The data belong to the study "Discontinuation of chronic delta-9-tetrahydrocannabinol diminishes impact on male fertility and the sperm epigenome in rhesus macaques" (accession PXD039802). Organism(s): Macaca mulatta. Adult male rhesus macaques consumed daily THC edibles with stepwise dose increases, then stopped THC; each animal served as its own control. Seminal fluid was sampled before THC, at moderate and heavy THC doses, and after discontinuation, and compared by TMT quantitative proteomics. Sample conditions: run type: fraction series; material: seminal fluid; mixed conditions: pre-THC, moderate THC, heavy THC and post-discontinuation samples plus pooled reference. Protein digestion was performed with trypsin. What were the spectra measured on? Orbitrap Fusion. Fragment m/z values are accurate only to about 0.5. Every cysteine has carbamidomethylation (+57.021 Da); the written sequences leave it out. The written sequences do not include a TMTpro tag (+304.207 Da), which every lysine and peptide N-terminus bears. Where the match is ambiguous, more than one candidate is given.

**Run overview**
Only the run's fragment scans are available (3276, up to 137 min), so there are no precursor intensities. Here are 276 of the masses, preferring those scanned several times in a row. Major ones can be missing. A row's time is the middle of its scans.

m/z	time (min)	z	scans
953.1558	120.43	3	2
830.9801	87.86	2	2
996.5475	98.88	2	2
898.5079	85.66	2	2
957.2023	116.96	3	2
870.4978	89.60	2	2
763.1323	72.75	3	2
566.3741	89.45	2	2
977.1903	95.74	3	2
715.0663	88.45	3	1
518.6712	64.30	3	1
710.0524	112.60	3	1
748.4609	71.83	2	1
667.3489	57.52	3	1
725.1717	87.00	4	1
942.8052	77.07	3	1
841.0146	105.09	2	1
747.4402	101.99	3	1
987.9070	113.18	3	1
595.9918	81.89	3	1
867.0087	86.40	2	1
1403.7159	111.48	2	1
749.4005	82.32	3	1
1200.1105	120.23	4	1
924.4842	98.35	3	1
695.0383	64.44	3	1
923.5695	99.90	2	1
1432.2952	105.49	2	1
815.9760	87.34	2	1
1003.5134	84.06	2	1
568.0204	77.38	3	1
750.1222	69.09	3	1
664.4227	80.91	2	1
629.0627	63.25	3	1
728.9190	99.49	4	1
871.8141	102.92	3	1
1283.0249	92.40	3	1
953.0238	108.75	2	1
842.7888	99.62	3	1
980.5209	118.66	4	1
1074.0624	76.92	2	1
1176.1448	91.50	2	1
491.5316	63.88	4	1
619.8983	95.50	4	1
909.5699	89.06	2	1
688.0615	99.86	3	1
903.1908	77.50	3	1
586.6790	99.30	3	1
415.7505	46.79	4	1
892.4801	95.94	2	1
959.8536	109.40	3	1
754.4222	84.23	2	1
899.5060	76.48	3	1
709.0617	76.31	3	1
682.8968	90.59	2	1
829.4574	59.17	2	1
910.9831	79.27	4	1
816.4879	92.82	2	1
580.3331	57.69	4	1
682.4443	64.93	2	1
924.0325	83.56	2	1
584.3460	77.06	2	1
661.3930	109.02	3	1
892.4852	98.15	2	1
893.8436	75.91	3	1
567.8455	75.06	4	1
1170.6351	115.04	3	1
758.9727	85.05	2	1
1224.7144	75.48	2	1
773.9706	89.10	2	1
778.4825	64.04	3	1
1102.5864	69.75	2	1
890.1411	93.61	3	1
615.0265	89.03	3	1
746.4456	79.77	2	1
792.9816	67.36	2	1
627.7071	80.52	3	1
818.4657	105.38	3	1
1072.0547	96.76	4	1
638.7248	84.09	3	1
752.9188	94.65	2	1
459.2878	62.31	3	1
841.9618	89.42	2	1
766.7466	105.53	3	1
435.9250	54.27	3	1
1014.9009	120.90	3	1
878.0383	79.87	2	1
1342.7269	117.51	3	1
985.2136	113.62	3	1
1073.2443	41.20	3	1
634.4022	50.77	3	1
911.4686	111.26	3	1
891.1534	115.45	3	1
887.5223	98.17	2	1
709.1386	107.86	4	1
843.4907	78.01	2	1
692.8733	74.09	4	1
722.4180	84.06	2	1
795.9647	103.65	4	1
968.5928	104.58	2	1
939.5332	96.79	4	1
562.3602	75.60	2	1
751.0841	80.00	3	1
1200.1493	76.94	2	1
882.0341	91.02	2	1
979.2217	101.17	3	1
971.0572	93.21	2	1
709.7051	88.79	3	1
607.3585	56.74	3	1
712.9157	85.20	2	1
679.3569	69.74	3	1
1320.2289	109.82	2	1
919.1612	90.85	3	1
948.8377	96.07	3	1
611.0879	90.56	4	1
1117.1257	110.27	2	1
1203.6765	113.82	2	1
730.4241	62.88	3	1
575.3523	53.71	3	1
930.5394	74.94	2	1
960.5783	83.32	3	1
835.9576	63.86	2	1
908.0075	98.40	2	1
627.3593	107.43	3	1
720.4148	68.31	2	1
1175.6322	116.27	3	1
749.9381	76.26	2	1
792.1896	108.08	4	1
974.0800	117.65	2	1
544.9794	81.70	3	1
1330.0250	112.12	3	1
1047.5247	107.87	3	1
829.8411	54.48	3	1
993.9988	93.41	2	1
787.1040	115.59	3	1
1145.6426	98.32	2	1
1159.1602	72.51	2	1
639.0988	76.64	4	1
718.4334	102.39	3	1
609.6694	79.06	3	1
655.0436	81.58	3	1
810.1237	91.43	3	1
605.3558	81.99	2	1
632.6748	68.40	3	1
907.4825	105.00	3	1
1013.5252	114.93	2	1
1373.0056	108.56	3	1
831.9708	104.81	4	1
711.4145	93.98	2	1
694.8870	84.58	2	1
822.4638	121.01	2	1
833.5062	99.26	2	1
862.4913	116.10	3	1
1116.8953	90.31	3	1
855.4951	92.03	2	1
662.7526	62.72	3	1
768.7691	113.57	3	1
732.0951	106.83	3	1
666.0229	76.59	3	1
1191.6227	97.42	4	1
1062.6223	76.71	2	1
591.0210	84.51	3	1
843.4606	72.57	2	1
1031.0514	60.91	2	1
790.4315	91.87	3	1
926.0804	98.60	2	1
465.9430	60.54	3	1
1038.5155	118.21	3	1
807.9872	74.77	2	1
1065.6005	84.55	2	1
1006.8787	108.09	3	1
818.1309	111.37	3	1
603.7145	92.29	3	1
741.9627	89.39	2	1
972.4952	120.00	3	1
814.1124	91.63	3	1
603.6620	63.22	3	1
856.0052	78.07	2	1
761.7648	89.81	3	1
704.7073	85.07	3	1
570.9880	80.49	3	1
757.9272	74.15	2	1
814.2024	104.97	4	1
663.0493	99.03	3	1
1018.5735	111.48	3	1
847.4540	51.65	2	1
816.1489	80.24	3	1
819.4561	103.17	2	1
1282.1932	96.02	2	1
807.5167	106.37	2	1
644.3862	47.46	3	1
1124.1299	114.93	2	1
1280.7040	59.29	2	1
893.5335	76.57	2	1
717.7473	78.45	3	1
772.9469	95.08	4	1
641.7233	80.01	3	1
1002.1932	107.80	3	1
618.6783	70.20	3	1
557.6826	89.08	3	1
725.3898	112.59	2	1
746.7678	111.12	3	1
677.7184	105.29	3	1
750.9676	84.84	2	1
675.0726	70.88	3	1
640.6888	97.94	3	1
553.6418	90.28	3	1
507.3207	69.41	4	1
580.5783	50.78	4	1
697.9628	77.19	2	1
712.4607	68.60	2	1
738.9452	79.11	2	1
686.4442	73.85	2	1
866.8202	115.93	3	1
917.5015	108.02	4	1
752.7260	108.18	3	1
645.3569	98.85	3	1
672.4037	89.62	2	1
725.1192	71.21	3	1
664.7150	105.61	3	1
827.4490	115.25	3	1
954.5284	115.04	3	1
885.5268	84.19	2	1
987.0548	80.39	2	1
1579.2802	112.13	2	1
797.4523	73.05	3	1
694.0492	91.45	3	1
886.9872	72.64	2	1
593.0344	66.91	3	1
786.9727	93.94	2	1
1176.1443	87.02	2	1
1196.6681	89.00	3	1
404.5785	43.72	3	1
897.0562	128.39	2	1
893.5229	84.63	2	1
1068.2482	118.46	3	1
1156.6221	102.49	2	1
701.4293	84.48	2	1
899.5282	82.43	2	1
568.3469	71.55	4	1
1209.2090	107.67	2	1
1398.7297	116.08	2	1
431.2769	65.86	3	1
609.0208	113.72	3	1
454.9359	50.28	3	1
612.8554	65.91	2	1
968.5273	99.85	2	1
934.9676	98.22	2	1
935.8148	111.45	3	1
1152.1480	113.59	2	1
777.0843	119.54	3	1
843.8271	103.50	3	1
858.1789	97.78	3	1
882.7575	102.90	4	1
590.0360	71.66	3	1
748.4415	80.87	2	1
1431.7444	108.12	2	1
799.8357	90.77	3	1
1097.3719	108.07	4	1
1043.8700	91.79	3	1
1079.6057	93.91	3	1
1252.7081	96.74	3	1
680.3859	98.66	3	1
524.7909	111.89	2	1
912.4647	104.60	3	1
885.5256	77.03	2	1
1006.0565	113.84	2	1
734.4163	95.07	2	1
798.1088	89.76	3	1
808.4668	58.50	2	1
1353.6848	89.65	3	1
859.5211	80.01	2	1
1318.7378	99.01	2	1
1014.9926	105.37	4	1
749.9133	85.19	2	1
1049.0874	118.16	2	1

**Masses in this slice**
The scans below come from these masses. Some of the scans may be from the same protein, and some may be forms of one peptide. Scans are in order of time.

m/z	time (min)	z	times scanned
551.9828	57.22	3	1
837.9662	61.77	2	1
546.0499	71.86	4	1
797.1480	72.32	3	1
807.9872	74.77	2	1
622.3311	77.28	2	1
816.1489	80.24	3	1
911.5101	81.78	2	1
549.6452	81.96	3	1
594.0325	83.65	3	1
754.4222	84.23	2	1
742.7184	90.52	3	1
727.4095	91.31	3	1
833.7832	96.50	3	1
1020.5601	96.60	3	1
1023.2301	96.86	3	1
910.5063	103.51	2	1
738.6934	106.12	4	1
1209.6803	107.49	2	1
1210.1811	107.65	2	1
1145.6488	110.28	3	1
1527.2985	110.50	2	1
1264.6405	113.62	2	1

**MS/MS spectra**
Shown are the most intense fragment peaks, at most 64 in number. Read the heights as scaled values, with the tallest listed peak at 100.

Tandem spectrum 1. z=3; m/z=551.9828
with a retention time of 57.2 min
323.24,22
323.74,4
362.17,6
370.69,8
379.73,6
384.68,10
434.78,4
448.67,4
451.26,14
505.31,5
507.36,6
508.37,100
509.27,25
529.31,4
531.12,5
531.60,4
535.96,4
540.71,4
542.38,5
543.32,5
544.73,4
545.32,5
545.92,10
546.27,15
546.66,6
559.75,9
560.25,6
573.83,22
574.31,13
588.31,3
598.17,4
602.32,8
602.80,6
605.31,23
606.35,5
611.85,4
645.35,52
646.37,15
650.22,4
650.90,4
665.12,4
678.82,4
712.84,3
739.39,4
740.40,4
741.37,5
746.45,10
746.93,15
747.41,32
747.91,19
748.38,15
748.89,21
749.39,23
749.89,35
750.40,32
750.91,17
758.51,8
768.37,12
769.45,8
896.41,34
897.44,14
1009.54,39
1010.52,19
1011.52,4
Interpreted peaks: 451.26 = y1; 508.37 = y2; 645.35 = y3; 323.24 = y3 2+; 758.51 = y4; 379.73 = y4 2+; 605.31 = b2; 768.37 = b3; 384.68 = b3 2+; 896.41 = b4; 448.67 = b4 2+; 1009.54 = b5; 505.31 = b5 2+; 573.83 = b6 2+; 602.32 = b7 2+; 588.31 = b2-NH3; 750.40 = b3-H2O; 740.40 = a3; 546.27 = precursor-H2O 3+; 509.27 = y2 iso1; 606.35 = b2 iso1; 646.37 = y3 iso1; 897.44 = b4 iso1; 1010.52 = b5 iso1
Best hit: NWYQLHGK, 0.99

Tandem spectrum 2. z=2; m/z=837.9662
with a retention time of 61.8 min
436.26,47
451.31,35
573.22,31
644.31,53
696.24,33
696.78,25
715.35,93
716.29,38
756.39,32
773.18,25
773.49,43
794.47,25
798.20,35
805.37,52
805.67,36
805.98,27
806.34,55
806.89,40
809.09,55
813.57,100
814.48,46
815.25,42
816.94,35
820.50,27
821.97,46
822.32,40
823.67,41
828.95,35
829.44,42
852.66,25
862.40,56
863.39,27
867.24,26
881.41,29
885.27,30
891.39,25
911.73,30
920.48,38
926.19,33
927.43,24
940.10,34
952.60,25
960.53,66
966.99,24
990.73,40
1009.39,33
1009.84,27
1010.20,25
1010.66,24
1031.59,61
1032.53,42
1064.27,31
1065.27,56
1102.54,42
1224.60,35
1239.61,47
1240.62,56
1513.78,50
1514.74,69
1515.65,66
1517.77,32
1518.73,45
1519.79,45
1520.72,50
Interpreted peaks: 451.31 = y1; 756.39 = y4; 813.57 = y5; 960.53 = y6; 1031.59 = y7; 1102.54 = y8; 1239.61 = y9; 436.26 = b1; 573.22 = b2; 644.31 = b3; 715.35 = b4; 862.40 = b5; 1224.60 = b9; 891.39 = a6; 828.95 = precursor-H2O 2+; 716.29 = b4 iso1; 814.48 = y5 iso1; 863.39 = b5 iso1; 1032.53 = y7 iso1
Best hit: MHAAFGGTFK, 0.99

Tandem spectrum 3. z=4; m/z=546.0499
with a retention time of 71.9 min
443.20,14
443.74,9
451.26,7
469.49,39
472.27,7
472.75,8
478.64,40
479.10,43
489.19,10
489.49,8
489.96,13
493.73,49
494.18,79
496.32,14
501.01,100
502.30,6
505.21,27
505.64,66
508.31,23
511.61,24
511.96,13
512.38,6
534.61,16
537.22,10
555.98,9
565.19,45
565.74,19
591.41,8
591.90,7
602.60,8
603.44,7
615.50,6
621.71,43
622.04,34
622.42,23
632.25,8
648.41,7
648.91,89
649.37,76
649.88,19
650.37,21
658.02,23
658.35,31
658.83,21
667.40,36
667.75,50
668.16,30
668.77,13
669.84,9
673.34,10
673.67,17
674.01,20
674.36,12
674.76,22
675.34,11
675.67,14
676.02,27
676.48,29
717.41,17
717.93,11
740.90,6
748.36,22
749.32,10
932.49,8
Interpreted peaks: 489.19 = y4; 649.37 = y5; 748.36 = y6; 443.20 = y7 2+; 501.01 = y8 2+; 591.41 = b5 2+; 648.91 = b6 2+; 717.41 = b7 2+; 565.19 = b9 3+; 622.04 = b11 3+; 667.75 = b12 3+; 749.32 = y6 iso1
Best hit: IKLSMDHVCLGHY, 0.99

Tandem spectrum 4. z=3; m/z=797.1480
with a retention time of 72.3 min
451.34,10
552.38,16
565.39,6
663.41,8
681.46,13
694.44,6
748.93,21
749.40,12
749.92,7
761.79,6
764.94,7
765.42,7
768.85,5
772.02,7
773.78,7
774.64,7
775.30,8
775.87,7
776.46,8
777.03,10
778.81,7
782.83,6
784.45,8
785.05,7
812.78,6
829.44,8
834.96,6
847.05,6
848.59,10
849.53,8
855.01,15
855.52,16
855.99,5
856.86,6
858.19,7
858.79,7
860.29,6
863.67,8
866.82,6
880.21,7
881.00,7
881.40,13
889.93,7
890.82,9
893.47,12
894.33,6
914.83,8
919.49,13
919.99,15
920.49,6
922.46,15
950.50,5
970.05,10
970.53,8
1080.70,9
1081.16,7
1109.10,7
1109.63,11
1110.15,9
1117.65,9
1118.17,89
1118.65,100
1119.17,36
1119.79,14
Interpreted peaks: 451.34 = y1; 552.38 = y2; 681.46 = y3; 893.47 = y5; 784.45 = y8 2+; 848.59 = y9 2+; 565.39 = b2; 694.44 = b3; 950.50 = b5; 748.93 = b7 2+; 855.01 = b9 2+; 919.99 = b10 2+; 970.53 = b11 2+; 663.41 = y6 2+ or y3-H2O; 894.33 = y5 iso1
Best hit: FLEQQNKVLETK, 0.99

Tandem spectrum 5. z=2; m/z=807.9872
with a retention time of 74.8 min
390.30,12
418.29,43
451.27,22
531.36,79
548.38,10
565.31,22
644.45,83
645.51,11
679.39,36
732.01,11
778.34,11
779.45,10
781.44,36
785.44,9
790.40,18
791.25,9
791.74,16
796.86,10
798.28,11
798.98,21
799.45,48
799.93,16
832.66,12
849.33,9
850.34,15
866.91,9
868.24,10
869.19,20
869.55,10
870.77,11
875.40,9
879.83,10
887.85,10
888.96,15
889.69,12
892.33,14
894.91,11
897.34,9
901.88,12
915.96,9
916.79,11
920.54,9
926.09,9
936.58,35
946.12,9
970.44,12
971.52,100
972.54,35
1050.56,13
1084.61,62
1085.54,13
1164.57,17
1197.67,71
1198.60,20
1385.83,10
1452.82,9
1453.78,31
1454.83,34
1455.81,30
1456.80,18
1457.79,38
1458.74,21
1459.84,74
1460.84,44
Interpreted peaks: 451.27 = y1; 565.31 = y2; 679.39 = y3; 971.52 = y5; 1084.61 = y6; 1197.67 = y7; 418.29 = b1; 531.36 = b2; 644.45 = b3; 936.58 = b5; 1050.56 = b6; 1164.57 = b7; 790.40 = y4-H2O; 390.30 = a1; 799.45 = precursor-H2O 2+; 645.51 = b3 iso1; 791.25 = y4-H2O iso1; 972.54 = y5 iso1; 1085.54 = y6 iso1; 1198.60 = y7 iso1
Best hit: LLIYENNK, 0.98

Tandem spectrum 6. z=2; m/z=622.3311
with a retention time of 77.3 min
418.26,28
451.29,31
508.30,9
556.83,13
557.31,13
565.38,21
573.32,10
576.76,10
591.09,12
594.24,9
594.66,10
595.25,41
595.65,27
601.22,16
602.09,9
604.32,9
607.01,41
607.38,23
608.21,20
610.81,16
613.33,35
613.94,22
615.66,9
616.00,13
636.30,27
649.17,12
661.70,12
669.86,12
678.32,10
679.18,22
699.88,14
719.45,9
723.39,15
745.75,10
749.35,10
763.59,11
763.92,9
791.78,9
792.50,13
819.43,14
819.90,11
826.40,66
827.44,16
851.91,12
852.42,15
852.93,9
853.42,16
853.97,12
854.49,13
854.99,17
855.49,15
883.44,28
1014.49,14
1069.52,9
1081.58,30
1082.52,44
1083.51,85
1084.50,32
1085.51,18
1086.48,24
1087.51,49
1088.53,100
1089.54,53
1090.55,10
Interpreted peaks: 608.21 = y4; 679.18 = y5; 826.40 = y6; 418.26 = b1; 565.38 = b2; 636.30 = b3; 723.39 = b4; 883.44 = b5; 1069.52 = b6; 613.33 = precursor-H2O 2+; 827.44 = y6 iso1
Best hit: LFASCWR, 0.99

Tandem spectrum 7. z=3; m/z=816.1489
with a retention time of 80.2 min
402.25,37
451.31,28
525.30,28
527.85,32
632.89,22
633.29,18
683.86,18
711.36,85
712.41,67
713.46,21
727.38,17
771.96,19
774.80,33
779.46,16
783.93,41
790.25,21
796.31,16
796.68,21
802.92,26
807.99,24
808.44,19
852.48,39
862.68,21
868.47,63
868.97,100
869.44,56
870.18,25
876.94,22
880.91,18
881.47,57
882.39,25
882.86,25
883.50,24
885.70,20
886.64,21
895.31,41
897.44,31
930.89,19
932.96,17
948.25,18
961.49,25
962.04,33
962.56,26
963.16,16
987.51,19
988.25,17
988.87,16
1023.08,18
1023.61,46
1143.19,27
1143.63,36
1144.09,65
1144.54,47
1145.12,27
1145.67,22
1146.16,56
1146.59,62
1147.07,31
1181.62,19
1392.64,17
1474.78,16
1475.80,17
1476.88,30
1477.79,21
Interpreted peaks: 402.25 = y3; 711.36 = y6; 881.47 = y8; 1392.64 = y13; 962.04 = y15 2+; 525.30 = b2; 527.85 = b4 2+; 632.89 = b6 2+; 727.38 = b8 2+; 783.93 = b9 2+; 868.97 = b11 2+; 1023.08 = b14 2+; 882.39 = y8 iso1
Best hit: GYPKPLTSLGLPPDVQR, 0.95

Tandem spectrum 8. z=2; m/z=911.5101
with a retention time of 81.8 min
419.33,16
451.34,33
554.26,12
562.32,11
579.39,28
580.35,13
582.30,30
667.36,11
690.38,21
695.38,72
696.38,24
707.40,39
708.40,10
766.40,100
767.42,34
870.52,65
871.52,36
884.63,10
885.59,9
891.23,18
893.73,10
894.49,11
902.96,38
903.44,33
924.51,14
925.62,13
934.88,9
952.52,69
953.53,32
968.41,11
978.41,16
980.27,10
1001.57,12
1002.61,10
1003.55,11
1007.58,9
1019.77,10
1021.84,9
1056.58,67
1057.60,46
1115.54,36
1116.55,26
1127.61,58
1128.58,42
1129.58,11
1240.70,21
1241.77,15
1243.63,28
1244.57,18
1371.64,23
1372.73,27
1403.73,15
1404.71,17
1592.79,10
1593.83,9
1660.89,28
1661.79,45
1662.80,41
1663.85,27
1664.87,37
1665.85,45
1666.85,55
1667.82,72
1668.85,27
Interpreted peaks: 451.34 = y1; 579.39 = y2; 707.40 = y3; 870.52 = y4; 1056.58 = y5; 1127.61 = y6; 1240.70 = y7; 1403.73 = y8; 419.33 = b1; 582.30 = b2; 695.38 = b3; 766.40 = b4; 952.52 = b5; 1115.54 = b6; 1243.63 = b7; 1371.64 = b8; 562.32 = y2-NH3; 690.38 = y3-NH3; 554.26 = a2; 667.36 = a3; 924.51 = a5; 902.96 = precursor-H2O 2+; 903.44 = precursor-NH3 2+; 580.35 = y2 iso1; 696.38 = b3 iso1; 708.40 = y3 iso1; 767.42 = b4 iso1; 871.52 = y4 iso1; 953.53 = b5 iso1; 1057.60 = y5 iso1; 1116.55 = b6 iso1; 1128.58 = y6 iso1; 1241.77 = y7 iso1; 1244.57 = b7 iso1
Best hit: NYLAWYQQK, 0.99

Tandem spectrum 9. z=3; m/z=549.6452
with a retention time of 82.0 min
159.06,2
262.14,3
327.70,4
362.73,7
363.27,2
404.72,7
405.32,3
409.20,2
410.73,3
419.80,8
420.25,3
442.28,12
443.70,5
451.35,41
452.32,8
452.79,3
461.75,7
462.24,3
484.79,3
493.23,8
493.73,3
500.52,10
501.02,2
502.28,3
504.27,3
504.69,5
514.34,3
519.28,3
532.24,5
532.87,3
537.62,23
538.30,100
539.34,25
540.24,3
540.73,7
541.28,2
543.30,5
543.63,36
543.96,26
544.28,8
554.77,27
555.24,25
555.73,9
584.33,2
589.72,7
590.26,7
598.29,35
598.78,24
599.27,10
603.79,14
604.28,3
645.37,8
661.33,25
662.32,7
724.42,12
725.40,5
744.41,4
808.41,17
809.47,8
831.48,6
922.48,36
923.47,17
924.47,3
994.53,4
Interpreted peaks: 451.35 = y1; 538.30 = y2; 724.42 = y3; 362.73 = y3 2+; 419.80 = y4 2+; 493.23 = y5 2+; 519.28 = b2; 590.26 = b3; 661.33 = b4; 808.41 = b5; 404.72 = b5 2+; 922.48 = b6; 461.75 = b6 2+; 554.77 = b7 2+; 598.29 = b8 2+; 543.63 = precursor-H2O 3+; 159.06 = imm W; 452.32 = y1 iso1; 539.34 = y2 iso1; 662.32 = b4 iso1; 725.40 = y3 iso1; 809.47 = b5 iso1; 923.47 = b6 iso1
Best hit: VDAAFNWSK as its M+1 isotope, 0.99

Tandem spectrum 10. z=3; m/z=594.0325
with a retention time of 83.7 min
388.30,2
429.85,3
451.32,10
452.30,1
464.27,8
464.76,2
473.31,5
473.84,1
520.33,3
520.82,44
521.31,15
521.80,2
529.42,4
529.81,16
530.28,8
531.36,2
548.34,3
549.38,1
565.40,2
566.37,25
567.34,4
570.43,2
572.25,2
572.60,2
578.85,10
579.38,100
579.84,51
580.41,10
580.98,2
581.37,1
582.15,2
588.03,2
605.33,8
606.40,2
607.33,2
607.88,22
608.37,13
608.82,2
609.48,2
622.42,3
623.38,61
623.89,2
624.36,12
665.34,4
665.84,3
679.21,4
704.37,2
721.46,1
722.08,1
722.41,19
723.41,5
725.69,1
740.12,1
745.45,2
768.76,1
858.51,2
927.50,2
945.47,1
Interpreted peaks: 451.32 = y1; 566.37 = y2; 623.38 = y3; 722.41 = y4; 429.85 = b6 2+; 473.31 = b7 2+; 529.81 = b8 2+; 579.38 = b9 2+; 607.88 = b10 2+; 548.34 = y2-H2O; 605.33 = y3-H2O; 704.37 = y4-H2O; 927.50 = b7-H2O; 464.27 = b7-H2O 2+; 520.82 = b8-H2O 2+; 452.30 = y1 iso1; 549.38 = y2-H2O iso1; 567.34 = y2 iso1; 606.40 = y3-H2O iso1; 723.41 = y4 iso1
Best hit: AGALQLSLVGDK, 0.99

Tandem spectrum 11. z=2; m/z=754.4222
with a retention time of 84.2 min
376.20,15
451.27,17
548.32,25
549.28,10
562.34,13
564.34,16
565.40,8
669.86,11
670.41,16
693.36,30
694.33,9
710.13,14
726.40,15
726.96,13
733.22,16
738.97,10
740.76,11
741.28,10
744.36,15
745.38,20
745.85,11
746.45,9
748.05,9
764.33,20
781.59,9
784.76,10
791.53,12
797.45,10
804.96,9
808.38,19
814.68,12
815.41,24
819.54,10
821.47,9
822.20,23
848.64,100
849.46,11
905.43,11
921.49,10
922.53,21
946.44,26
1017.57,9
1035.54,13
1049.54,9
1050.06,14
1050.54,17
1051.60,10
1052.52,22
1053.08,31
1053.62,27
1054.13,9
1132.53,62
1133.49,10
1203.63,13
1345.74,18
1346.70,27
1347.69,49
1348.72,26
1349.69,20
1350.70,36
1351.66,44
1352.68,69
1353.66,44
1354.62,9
Interpreted peaks: 744.36 = y7; 815.41 = y8; 946.44 = y9; 1132.53 = y10; 376.20 = b1; 562.34 = b2; 693.36 = b3; 764.33 = b4; 821.47 = b5; 922.53 = b6; 1035.54 = b7; 726.40 = y7-H2O; 797.45 = y8-H2O; 1017.57 = b7-H2O; 745.38 = precursor-H2O 2+; 694.33 = b3 iso1; 1133.49 = y10 iso1
Best hit: AWMAGTLQLGR, 0.99

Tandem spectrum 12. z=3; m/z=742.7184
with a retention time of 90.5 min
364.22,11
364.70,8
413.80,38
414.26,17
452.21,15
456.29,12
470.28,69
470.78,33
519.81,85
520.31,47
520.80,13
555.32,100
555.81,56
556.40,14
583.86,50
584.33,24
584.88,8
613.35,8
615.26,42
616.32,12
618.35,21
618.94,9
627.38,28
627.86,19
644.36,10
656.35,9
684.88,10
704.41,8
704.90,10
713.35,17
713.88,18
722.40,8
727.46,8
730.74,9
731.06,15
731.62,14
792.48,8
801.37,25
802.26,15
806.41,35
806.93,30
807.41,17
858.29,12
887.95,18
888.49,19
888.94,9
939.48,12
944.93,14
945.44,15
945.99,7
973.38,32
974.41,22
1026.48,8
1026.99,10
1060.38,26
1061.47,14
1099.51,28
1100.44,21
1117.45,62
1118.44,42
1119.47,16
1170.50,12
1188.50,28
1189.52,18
Interpreted peaks: 452.21 = y3; 615.26 = y4; 801.37 = y5; 858.29 = y6; 973.38 = y7; 1060.38 = y8; 1117.45 = y9; 1188.50 = y10; 644.36 = y11 2+; 727.46 = b3; 364.22 = b3 2+; 413.80 = b4 2+; 939.48 = b5; 470.28 = b5 2+; 519.81 = b6 2+; 555.32 = b7 2+; 583.86 = b8 2+; 627.38 = b9 2+; 684.88 = b10 2+; 713.88 = b11 2+; 806.41 = b12 2+; 887.95 = b13 2+; 945.44 = b14 2+; 1026.99 = b15 2+; 1170.50 = y10-H2O; 618.35 = b9-H2O 2+; 704.41 = b11-H2O 2+; 414.26 = a1; 616.32 = y4 iso1; 802.26 = y5 iso1; 974.41 = y7 iso1; 1061.47 = y8 iso1; 1118.44 = y9 iso1; 1189.52 = y10 iso1
Best hit: HWVVIVAGSN[Deamidated]GWYNYR, 0.99

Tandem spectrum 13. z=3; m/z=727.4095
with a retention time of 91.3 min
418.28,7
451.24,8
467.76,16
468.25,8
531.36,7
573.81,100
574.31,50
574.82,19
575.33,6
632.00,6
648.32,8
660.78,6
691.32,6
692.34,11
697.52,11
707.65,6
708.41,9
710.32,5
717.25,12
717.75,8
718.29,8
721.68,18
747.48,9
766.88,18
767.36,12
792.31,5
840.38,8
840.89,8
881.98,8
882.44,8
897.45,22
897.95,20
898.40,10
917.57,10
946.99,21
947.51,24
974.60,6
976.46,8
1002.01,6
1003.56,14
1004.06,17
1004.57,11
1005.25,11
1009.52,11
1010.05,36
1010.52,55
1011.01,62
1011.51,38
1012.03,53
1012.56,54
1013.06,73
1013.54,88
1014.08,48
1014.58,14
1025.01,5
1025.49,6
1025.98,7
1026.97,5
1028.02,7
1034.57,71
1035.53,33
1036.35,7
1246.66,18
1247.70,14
Interpreted peaks: 648.32 = y5; 747.48 = y6; 947.51 = y8; 1034.57 = y9; 1246.66 = y11; 881.98 = y15 2+; 418.28 = b1; 531.36 = b2; 691.32 = b3; 467.76 = b5 2+; 573.81 = b7 2+; 660.78 = b9 2+; 717.25 = b10 2+; 766.88 = b11 2+; 840.38 = b12 2+; 897.45 = b13 2+; 946.99 = b14 2+; 917.57 = b5-NH3; 1013.54 = b6-H2O; 708.41 = b10-H2O 2+; 1003.56 = b15 2+ or a6; 721.68 = precursor-H2O 3+; 1035.53 = y9 iso1; 1247.70 = y11 iso1
Best hit: LICSRPDSSLVFNVLR, 0.99

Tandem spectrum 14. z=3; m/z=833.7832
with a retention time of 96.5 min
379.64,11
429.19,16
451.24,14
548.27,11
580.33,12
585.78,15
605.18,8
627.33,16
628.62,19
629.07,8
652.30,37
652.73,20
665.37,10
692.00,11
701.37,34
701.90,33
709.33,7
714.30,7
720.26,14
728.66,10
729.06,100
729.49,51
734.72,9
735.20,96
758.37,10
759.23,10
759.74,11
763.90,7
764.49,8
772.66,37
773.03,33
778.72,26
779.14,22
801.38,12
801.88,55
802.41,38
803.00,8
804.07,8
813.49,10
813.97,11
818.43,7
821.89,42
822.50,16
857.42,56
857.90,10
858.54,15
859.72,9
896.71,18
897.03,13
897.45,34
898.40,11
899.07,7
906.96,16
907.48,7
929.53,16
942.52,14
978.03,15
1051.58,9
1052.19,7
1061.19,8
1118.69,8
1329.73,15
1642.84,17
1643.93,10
Interpreted peaks: 897.45 = y8; 1329.73 = y9; 665.37 = y9 2+; 1642.84 = y12; 821.89 = y12 2+; 627.33 = b4; 758.37 = b5; 379.64 = b5 2+; 857.42 = b6; 429.19 = b6 2+; 585.78 = b9 2+; 801.88 = b10 2+; 906.96 = b12 2+; 605.18 = b12 3+; 942.52 = b13 2+; 978.03 = b14 2+; 652.30 = b14 3+; 1051.58 = b15 2+; 701.37 = b15 3+; 735.20 = b16 3+; 764.49 = y11-H2O 2+; 898.40 = y8 iso1; 1643.93 = y12 iso1
Best hit: GAGHMVPTDKPLAAFTMF, 0.99

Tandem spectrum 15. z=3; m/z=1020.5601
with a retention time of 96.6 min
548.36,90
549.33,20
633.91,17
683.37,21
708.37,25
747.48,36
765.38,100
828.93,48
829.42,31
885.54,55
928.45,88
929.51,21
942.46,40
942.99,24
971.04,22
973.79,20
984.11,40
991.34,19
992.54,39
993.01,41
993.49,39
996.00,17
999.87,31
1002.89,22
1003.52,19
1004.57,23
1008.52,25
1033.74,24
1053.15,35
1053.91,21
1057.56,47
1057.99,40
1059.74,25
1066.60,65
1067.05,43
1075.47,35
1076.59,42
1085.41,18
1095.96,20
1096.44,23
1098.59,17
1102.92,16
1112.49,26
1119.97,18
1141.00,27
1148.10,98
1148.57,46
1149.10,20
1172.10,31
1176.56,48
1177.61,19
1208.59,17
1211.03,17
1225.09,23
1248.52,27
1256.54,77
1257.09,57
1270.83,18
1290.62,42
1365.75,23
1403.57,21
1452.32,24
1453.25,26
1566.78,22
Interpreted peaks: 548.36 = y2; 708.37 = y3; 765.38 = y4; 928.45 = y5; 1075.47 = y6; 1176.56 = y7; 1290.62 = y8; 1403.57 = y9; 1566.78 = y10; 633.91 = b6 2+; 1365.75 = b7; 683.37 = b7 2+; 828.93 = b9 2+; 942.46 = b11 2+; 993.01 = b12 2+; 1066.60 = b13 2+; 1148.10 = b14 2+; 1256.54 = b16 2+; 747.48 = b8 2+ or y4-H2O; 885.54 = b10 2+ or y17 3+; 1057.56 = y6-H2O or b13-H2O 2+; 549.33 = y2 iso1; 929.51 = y5 iso1; 1177.61 = y7 iso1
Best hit: TDKELAVQYLNTFYGCPK, 0.99

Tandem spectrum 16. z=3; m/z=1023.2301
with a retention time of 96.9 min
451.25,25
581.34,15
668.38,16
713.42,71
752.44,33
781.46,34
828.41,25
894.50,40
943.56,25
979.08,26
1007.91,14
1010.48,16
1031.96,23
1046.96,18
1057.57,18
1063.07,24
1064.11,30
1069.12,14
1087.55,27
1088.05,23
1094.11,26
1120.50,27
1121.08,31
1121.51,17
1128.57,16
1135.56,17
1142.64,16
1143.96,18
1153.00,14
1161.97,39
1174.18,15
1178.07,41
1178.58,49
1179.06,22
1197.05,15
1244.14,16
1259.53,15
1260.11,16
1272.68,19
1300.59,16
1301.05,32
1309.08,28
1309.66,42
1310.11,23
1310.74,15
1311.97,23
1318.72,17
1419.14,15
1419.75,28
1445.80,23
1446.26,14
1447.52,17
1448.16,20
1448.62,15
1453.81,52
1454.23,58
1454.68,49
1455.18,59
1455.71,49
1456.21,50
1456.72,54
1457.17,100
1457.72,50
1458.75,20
Interpreted peaks: 451.25 = y1; 713.42 = y3; 828.41 = y4; 943.56 = y5; 752.44 = y8 2+; 1087.55 = y13 2+; 1143.96 = y14 2+; 1244.14 = y16 2+; 1301.05 = y17 2+; 581.34 = b2; 668.38 = b3; 781.46 = b4; 894.50 = b5; 1057.57 = b6; 1272.68 = b8; 1063.07 = b13 2+; 1121.08 = b14 2+; 1178.58 = b15 2+; 1260.11 = b16 2+; 1309.66 = b17 2+
Best hit: YLSLIYTNYEAGKDDYVK, 0.99

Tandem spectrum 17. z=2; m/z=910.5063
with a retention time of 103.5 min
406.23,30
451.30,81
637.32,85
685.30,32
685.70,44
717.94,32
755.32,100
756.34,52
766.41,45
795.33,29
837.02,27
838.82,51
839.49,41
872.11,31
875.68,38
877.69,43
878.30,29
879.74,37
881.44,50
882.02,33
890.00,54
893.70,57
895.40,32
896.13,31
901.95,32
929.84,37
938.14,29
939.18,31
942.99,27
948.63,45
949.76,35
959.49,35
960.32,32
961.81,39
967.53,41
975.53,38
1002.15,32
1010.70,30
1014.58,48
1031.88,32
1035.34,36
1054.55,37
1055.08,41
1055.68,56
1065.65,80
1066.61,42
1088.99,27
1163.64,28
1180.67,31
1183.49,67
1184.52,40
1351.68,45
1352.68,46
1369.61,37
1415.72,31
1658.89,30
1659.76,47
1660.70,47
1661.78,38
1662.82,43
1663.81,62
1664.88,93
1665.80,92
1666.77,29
Interpreted peaks: 451.30 = y1; 637.32 = y3; 766.41 = y4; 1065.65 = y6; 1180.67 = y7; 406.23 = b1; 755.32 = b4; 1054.55 = b6; 1183.49 = b7; 1369.61 = b9; 1163.64 = y7-NH3; 1351.68 = b9-H2O; 756.34 = b4 iso1; 1066.61 = y6 iso1; 1184.52 = b7 iso1; 1352.68 = b9-H2O iso1
Best hit: TFSDWLESVK, 0.99

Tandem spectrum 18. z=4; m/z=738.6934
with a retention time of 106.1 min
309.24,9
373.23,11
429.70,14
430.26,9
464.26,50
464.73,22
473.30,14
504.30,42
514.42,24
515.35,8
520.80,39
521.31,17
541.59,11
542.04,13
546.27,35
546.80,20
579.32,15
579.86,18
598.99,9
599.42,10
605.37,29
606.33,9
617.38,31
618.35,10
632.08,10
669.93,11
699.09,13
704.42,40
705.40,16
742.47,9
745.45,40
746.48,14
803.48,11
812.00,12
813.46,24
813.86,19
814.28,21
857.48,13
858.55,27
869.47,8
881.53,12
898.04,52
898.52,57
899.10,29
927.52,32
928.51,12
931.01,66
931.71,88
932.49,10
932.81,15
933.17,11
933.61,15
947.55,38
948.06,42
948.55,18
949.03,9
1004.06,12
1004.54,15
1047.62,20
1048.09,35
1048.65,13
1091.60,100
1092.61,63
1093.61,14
Interpreted peaks: 514.42 = y4; 742.47 = y6; 857.48 = y7; 1091.60 = y9; 546.27 = y9 2+; 812.00 = y11 2+; 869.47 = y12 2+; 898.04 = y13 2+; 947.55 = y14 2+; 1004.06 = y15 2+; 1047.62 = y16 2+; 504.30 = b3; 617.38 = b4; 745.45 = b5; 858.55 = b6; 881.53 = b12 2+; 931.01 = b13 2+; 599.42 = b4-H2O; 927.52 = b7-H2O; 699.09 = y16 3+ or b15 3+; 515.35 = y4 iso1; 618.35 = b4 iso1; 746.48 = b5 iso1; 1092.61 = y9 iso1
Best hit: AGALQLSLVGDKVPHDLDILLR, 0.99

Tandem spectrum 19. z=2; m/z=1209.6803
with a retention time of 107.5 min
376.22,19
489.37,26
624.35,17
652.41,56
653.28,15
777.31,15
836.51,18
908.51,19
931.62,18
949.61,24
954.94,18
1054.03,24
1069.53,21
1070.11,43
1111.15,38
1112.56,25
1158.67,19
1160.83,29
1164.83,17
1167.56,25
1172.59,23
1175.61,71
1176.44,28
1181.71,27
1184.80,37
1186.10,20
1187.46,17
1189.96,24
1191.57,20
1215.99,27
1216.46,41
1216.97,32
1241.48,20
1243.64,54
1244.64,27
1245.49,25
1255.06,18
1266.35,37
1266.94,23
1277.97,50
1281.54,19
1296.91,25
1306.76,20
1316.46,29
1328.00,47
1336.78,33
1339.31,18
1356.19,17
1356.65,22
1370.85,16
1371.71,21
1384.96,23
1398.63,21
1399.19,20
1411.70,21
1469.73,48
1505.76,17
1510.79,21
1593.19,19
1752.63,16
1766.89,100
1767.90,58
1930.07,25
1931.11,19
Interpreted peaks: 908.51 = y6; 1175.61 = y9; 1306.76 = y10; 1469.73 = y11; 1766.89 = y14; 1930.07 = y15; 376.22 = b1; 489.37 = b2; 652.41 = b3; 836.51 = b5; 949.61 = b6; 1112.56 = b7; 1243.64 = b8; 1411.70 = b10; 1510.79 = b11; 777.31 = y5-H2O; 1158.67 = y9-NH3; 931.62 = b6-H2O; 624.35 = a3; 653.28 = b3 iso1; 1176.44 = y9 iso1; 1244.64 = b8 iso1; 1767.90 = y14 iso1; 1931.11 = y15 iso1
Best hit: ALYPSIYMPAVLEGTGK, 0.99

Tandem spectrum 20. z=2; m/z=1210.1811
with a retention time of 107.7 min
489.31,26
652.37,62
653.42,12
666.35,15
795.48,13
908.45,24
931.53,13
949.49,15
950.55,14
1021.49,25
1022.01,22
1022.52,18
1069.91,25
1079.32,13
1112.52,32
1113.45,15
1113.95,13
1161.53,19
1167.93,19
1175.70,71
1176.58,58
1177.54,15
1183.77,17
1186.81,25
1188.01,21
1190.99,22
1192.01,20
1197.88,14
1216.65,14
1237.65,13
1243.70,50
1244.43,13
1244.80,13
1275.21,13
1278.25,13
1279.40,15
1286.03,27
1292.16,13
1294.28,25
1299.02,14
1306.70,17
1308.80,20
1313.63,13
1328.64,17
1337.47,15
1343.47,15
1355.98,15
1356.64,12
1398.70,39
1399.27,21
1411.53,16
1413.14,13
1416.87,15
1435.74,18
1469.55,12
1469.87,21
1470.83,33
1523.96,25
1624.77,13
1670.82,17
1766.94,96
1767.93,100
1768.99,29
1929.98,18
Interpreted peaks: 666.35 = y4; 795.48 = y5; 908.45 = y6; 1175.70 = y9; 1306.70 = y10; 1469.87 = y11; 1766.94 = y14; 1929.98 = y15; 1022.01 = y16 2+; 489.31 = b2; 652.37 = b3; 949.49 = b6; 1112.52 = b7; 1243.70 = b8; 931.53 = b6-H2O; 653.42 = b3 iso1; 1113.45 = b7 iso1; 1176.58 = y9 iso1; 1767.93 = y14 iso1
Best hit: ALYPSIYMPAVLEGTGK as its M+1 isotope, 0.99

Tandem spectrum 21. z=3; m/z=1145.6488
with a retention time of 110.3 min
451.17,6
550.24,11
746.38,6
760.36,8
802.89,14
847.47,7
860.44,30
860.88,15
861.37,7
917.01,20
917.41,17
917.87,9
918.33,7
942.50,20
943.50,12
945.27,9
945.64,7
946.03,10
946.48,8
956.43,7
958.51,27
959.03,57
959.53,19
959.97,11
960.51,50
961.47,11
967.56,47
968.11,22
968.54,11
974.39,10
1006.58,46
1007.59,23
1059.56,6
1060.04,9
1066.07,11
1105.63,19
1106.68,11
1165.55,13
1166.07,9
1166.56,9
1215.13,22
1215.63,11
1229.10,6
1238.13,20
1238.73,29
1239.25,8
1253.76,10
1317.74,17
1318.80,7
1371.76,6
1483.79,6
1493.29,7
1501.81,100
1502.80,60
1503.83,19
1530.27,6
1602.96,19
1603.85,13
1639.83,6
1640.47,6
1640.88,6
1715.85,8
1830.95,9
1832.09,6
Interpreted peaks: 451.17 = y1; 1006.58 = y6; 1105.63 = y7; 1317.74 = y9; 1501.81 = y11; 1602.96 = y12; 1715.85 = y13; 1830.95 = y14; 1238.13 = y20 2+; 1530.27 = y26 2+; 550.24 = b3; 760.36 = b5; 847.47 = b6; 960.51 = b7; 1253.76 = b10; 746.38 = b12 2+; 802.89 = b13 2+; 860.44 = b14 2+; 917.01 = b15 2+; 967.56 = b16 2+; 1060.04 = b18 2+; 1165.55 = b20 2+; 1215.13 = b21 2+; 1493.29 = b26 2+; 1229.10 = y20-H2O 2+; 942.50 = b7-H2O; 958.51 = b16-H2O 2+; 943.50 = b7-H2O iso1; 961.47 = b7 iso1; 1007.59 = y6 iso1; 1106.68 = y7 iso1; 1318.80 = y9 iso1; 1502.80 = y11 iso1; 1603.85 = y12 iso1; 1832.09 = y14 iso1
Best hit: ASSPLSLPPVTHLDLTPSPDVPLTIMK, 0.99

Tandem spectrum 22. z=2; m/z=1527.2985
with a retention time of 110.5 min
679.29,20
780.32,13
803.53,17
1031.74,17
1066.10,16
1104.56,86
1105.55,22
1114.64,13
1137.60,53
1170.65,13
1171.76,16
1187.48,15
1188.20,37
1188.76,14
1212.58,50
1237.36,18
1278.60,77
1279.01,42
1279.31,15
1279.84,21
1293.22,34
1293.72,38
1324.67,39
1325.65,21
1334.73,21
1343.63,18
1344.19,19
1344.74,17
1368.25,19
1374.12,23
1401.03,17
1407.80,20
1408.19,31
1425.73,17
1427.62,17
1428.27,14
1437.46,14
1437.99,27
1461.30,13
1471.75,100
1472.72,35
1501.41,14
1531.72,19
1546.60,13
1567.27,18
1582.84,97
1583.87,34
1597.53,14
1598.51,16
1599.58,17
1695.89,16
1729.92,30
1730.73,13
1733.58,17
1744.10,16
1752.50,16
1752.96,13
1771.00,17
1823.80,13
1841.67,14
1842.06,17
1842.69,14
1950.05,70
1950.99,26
Interpreted peaks: 780.32 = y6; 1212.58 = y7; 1582.84 = y11; 1729.92 = y12; 1950.05 = y14; 1188.20 = y18 2+; 679.29 = b3; 1104.56 = b7; 1324.67 = b9; 1471.75 = b10; 1137.60 = b15 2+; 1293.22 = b18 2+; 1823.80 = b14-H2O; 1105.55 = b7 iso1; 1325.65 = b9 iso1; 1472.72 = b10 iso1; 1583.87 = y11 iso1; 1730.73 = y12 iso1; 1950.99 = y14 iso1
Best hit: ITCPNVDGYFPSSVKPTITWY, 0.90

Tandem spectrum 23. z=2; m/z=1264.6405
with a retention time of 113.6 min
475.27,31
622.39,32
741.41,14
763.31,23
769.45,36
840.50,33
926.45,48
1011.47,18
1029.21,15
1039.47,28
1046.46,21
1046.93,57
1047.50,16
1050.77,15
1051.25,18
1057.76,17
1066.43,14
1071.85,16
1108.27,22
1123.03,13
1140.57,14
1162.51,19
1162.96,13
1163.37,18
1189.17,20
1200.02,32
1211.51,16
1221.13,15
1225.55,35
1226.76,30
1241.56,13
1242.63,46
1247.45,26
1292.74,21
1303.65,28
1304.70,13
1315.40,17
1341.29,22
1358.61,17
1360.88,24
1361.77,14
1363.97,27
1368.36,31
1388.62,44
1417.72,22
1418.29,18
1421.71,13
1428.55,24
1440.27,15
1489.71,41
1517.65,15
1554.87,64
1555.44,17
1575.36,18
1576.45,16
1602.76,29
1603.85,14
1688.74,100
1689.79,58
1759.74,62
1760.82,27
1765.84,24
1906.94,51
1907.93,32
Interpreted peaks: 763.31 = y7; 926.45 = y8; 1039.47 = y9; 1225.55 = y10; 1388.62 = y11; 1517.65 = y12; 1688.74 = y14; 1759.74 = y15; 1906.94 = y16; 475.27 = b2; 622.39 = b3; 769.45 = b4; 840.50 = b5; 1011.47 = b7; 1140.57 = b8; 1303.65 = b9; 1489.71 = b10; 1602.76 = b11; 1765.84 = b12; 741.41 = a4; 1304.70 = b9 iso1; 1603.85 = b11 iso1; 1689.79 = y14 iso1; 1760.82 = y15 iso1; 1907.93 = y16 iso1
Best hit: AVFFAGNEYWIYSASTLER, 0.99

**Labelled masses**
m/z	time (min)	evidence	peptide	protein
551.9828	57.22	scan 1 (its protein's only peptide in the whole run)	NWYQLHGK	FAS (rests on one peptide)
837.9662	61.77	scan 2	MHAAFGGTFK	PLTP
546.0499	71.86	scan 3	IKLSMDHVCLGHY	LGMN
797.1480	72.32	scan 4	FLEQQNKVLETK	Cytokeratin-6A (G7N721)
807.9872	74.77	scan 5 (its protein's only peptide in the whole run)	LLIYENNK	Ig-like domain-containing protein (A0A5F8ADD2) (rests on one peptide)
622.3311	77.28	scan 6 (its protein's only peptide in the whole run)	LFASCWR	DEFB135 (rests on one peptide)
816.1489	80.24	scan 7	GYPKPLTSLGLPPDVQR	MMP2
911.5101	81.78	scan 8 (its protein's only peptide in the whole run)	NYLAWYQQK	Immunoglobulin kappa variable 4-1 (F7HU19) (rests on one peptide)
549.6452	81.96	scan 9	VDAAFNWSK as its M+1 isotope	MMP2
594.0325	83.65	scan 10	AGALQLSLVGDK	PLTP
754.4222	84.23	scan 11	AWMAGTLQLGR	HYAL1
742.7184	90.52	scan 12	HWVVIVAGSN[Deamidated]GWYNYR	LGMN
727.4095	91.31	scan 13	LICSRPDSSLVFNVLR	SEMA4D
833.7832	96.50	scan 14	GAGHMVPTDKPLAAFTMF	CTSA
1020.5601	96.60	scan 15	TDKELAVQYLNTFYGCPK	MMP2
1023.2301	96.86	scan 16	YLSLIYTNYEAGKDDYVK	GSTP1
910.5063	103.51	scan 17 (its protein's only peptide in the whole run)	TFSDWLESVK	Complement component C6 (F7HG52) (rests on one peptide)
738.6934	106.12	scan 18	AGALQLSLVGDKVPHDLDILLR	PLTP
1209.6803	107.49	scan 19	ALYPSIYMPAVLEGTGK	HYAL1
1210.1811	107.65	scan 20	ALYPSIYMPAVLEGTGK as its M+1 isotope	HYAL1
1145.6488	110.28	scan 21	ASSPLSLPPVTHLDLTPSPDVPLTIMK	LGMN
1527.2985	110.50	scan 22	ITCPNVDGYFPSSVKPTITWY	IL1RAP
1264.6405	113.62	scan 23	AVFFAGNEYWIYSASTLER	MMP2

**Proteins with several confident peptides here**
- Scans 2, 10 and 18: 3 peptides of Phospholipid transfer protein (PLTP, F6RAY8). These scans cover residues 173-182 and 303-324 of its 516 residues.
- Scans 3, 12 and 21: 3 peptides of Legumain (LGMN, G7MZ11). These scans cover residues 29-44, 290-316 and 421-433 of its 433 residues.
- Scans 7, 9, 15 and 23: 4 peptides of 72 kDa type IV collagenase (MMP2, H9Z1R6). These scans cover residues 45-62 and 532-576 of its 660 residues.
- Scans 11, 19 and 20: 2 peptides of Hyaluronidase (HYAL1, F7GHW3). These scans cover residues 196-206 and 256-272 of its 450 residues.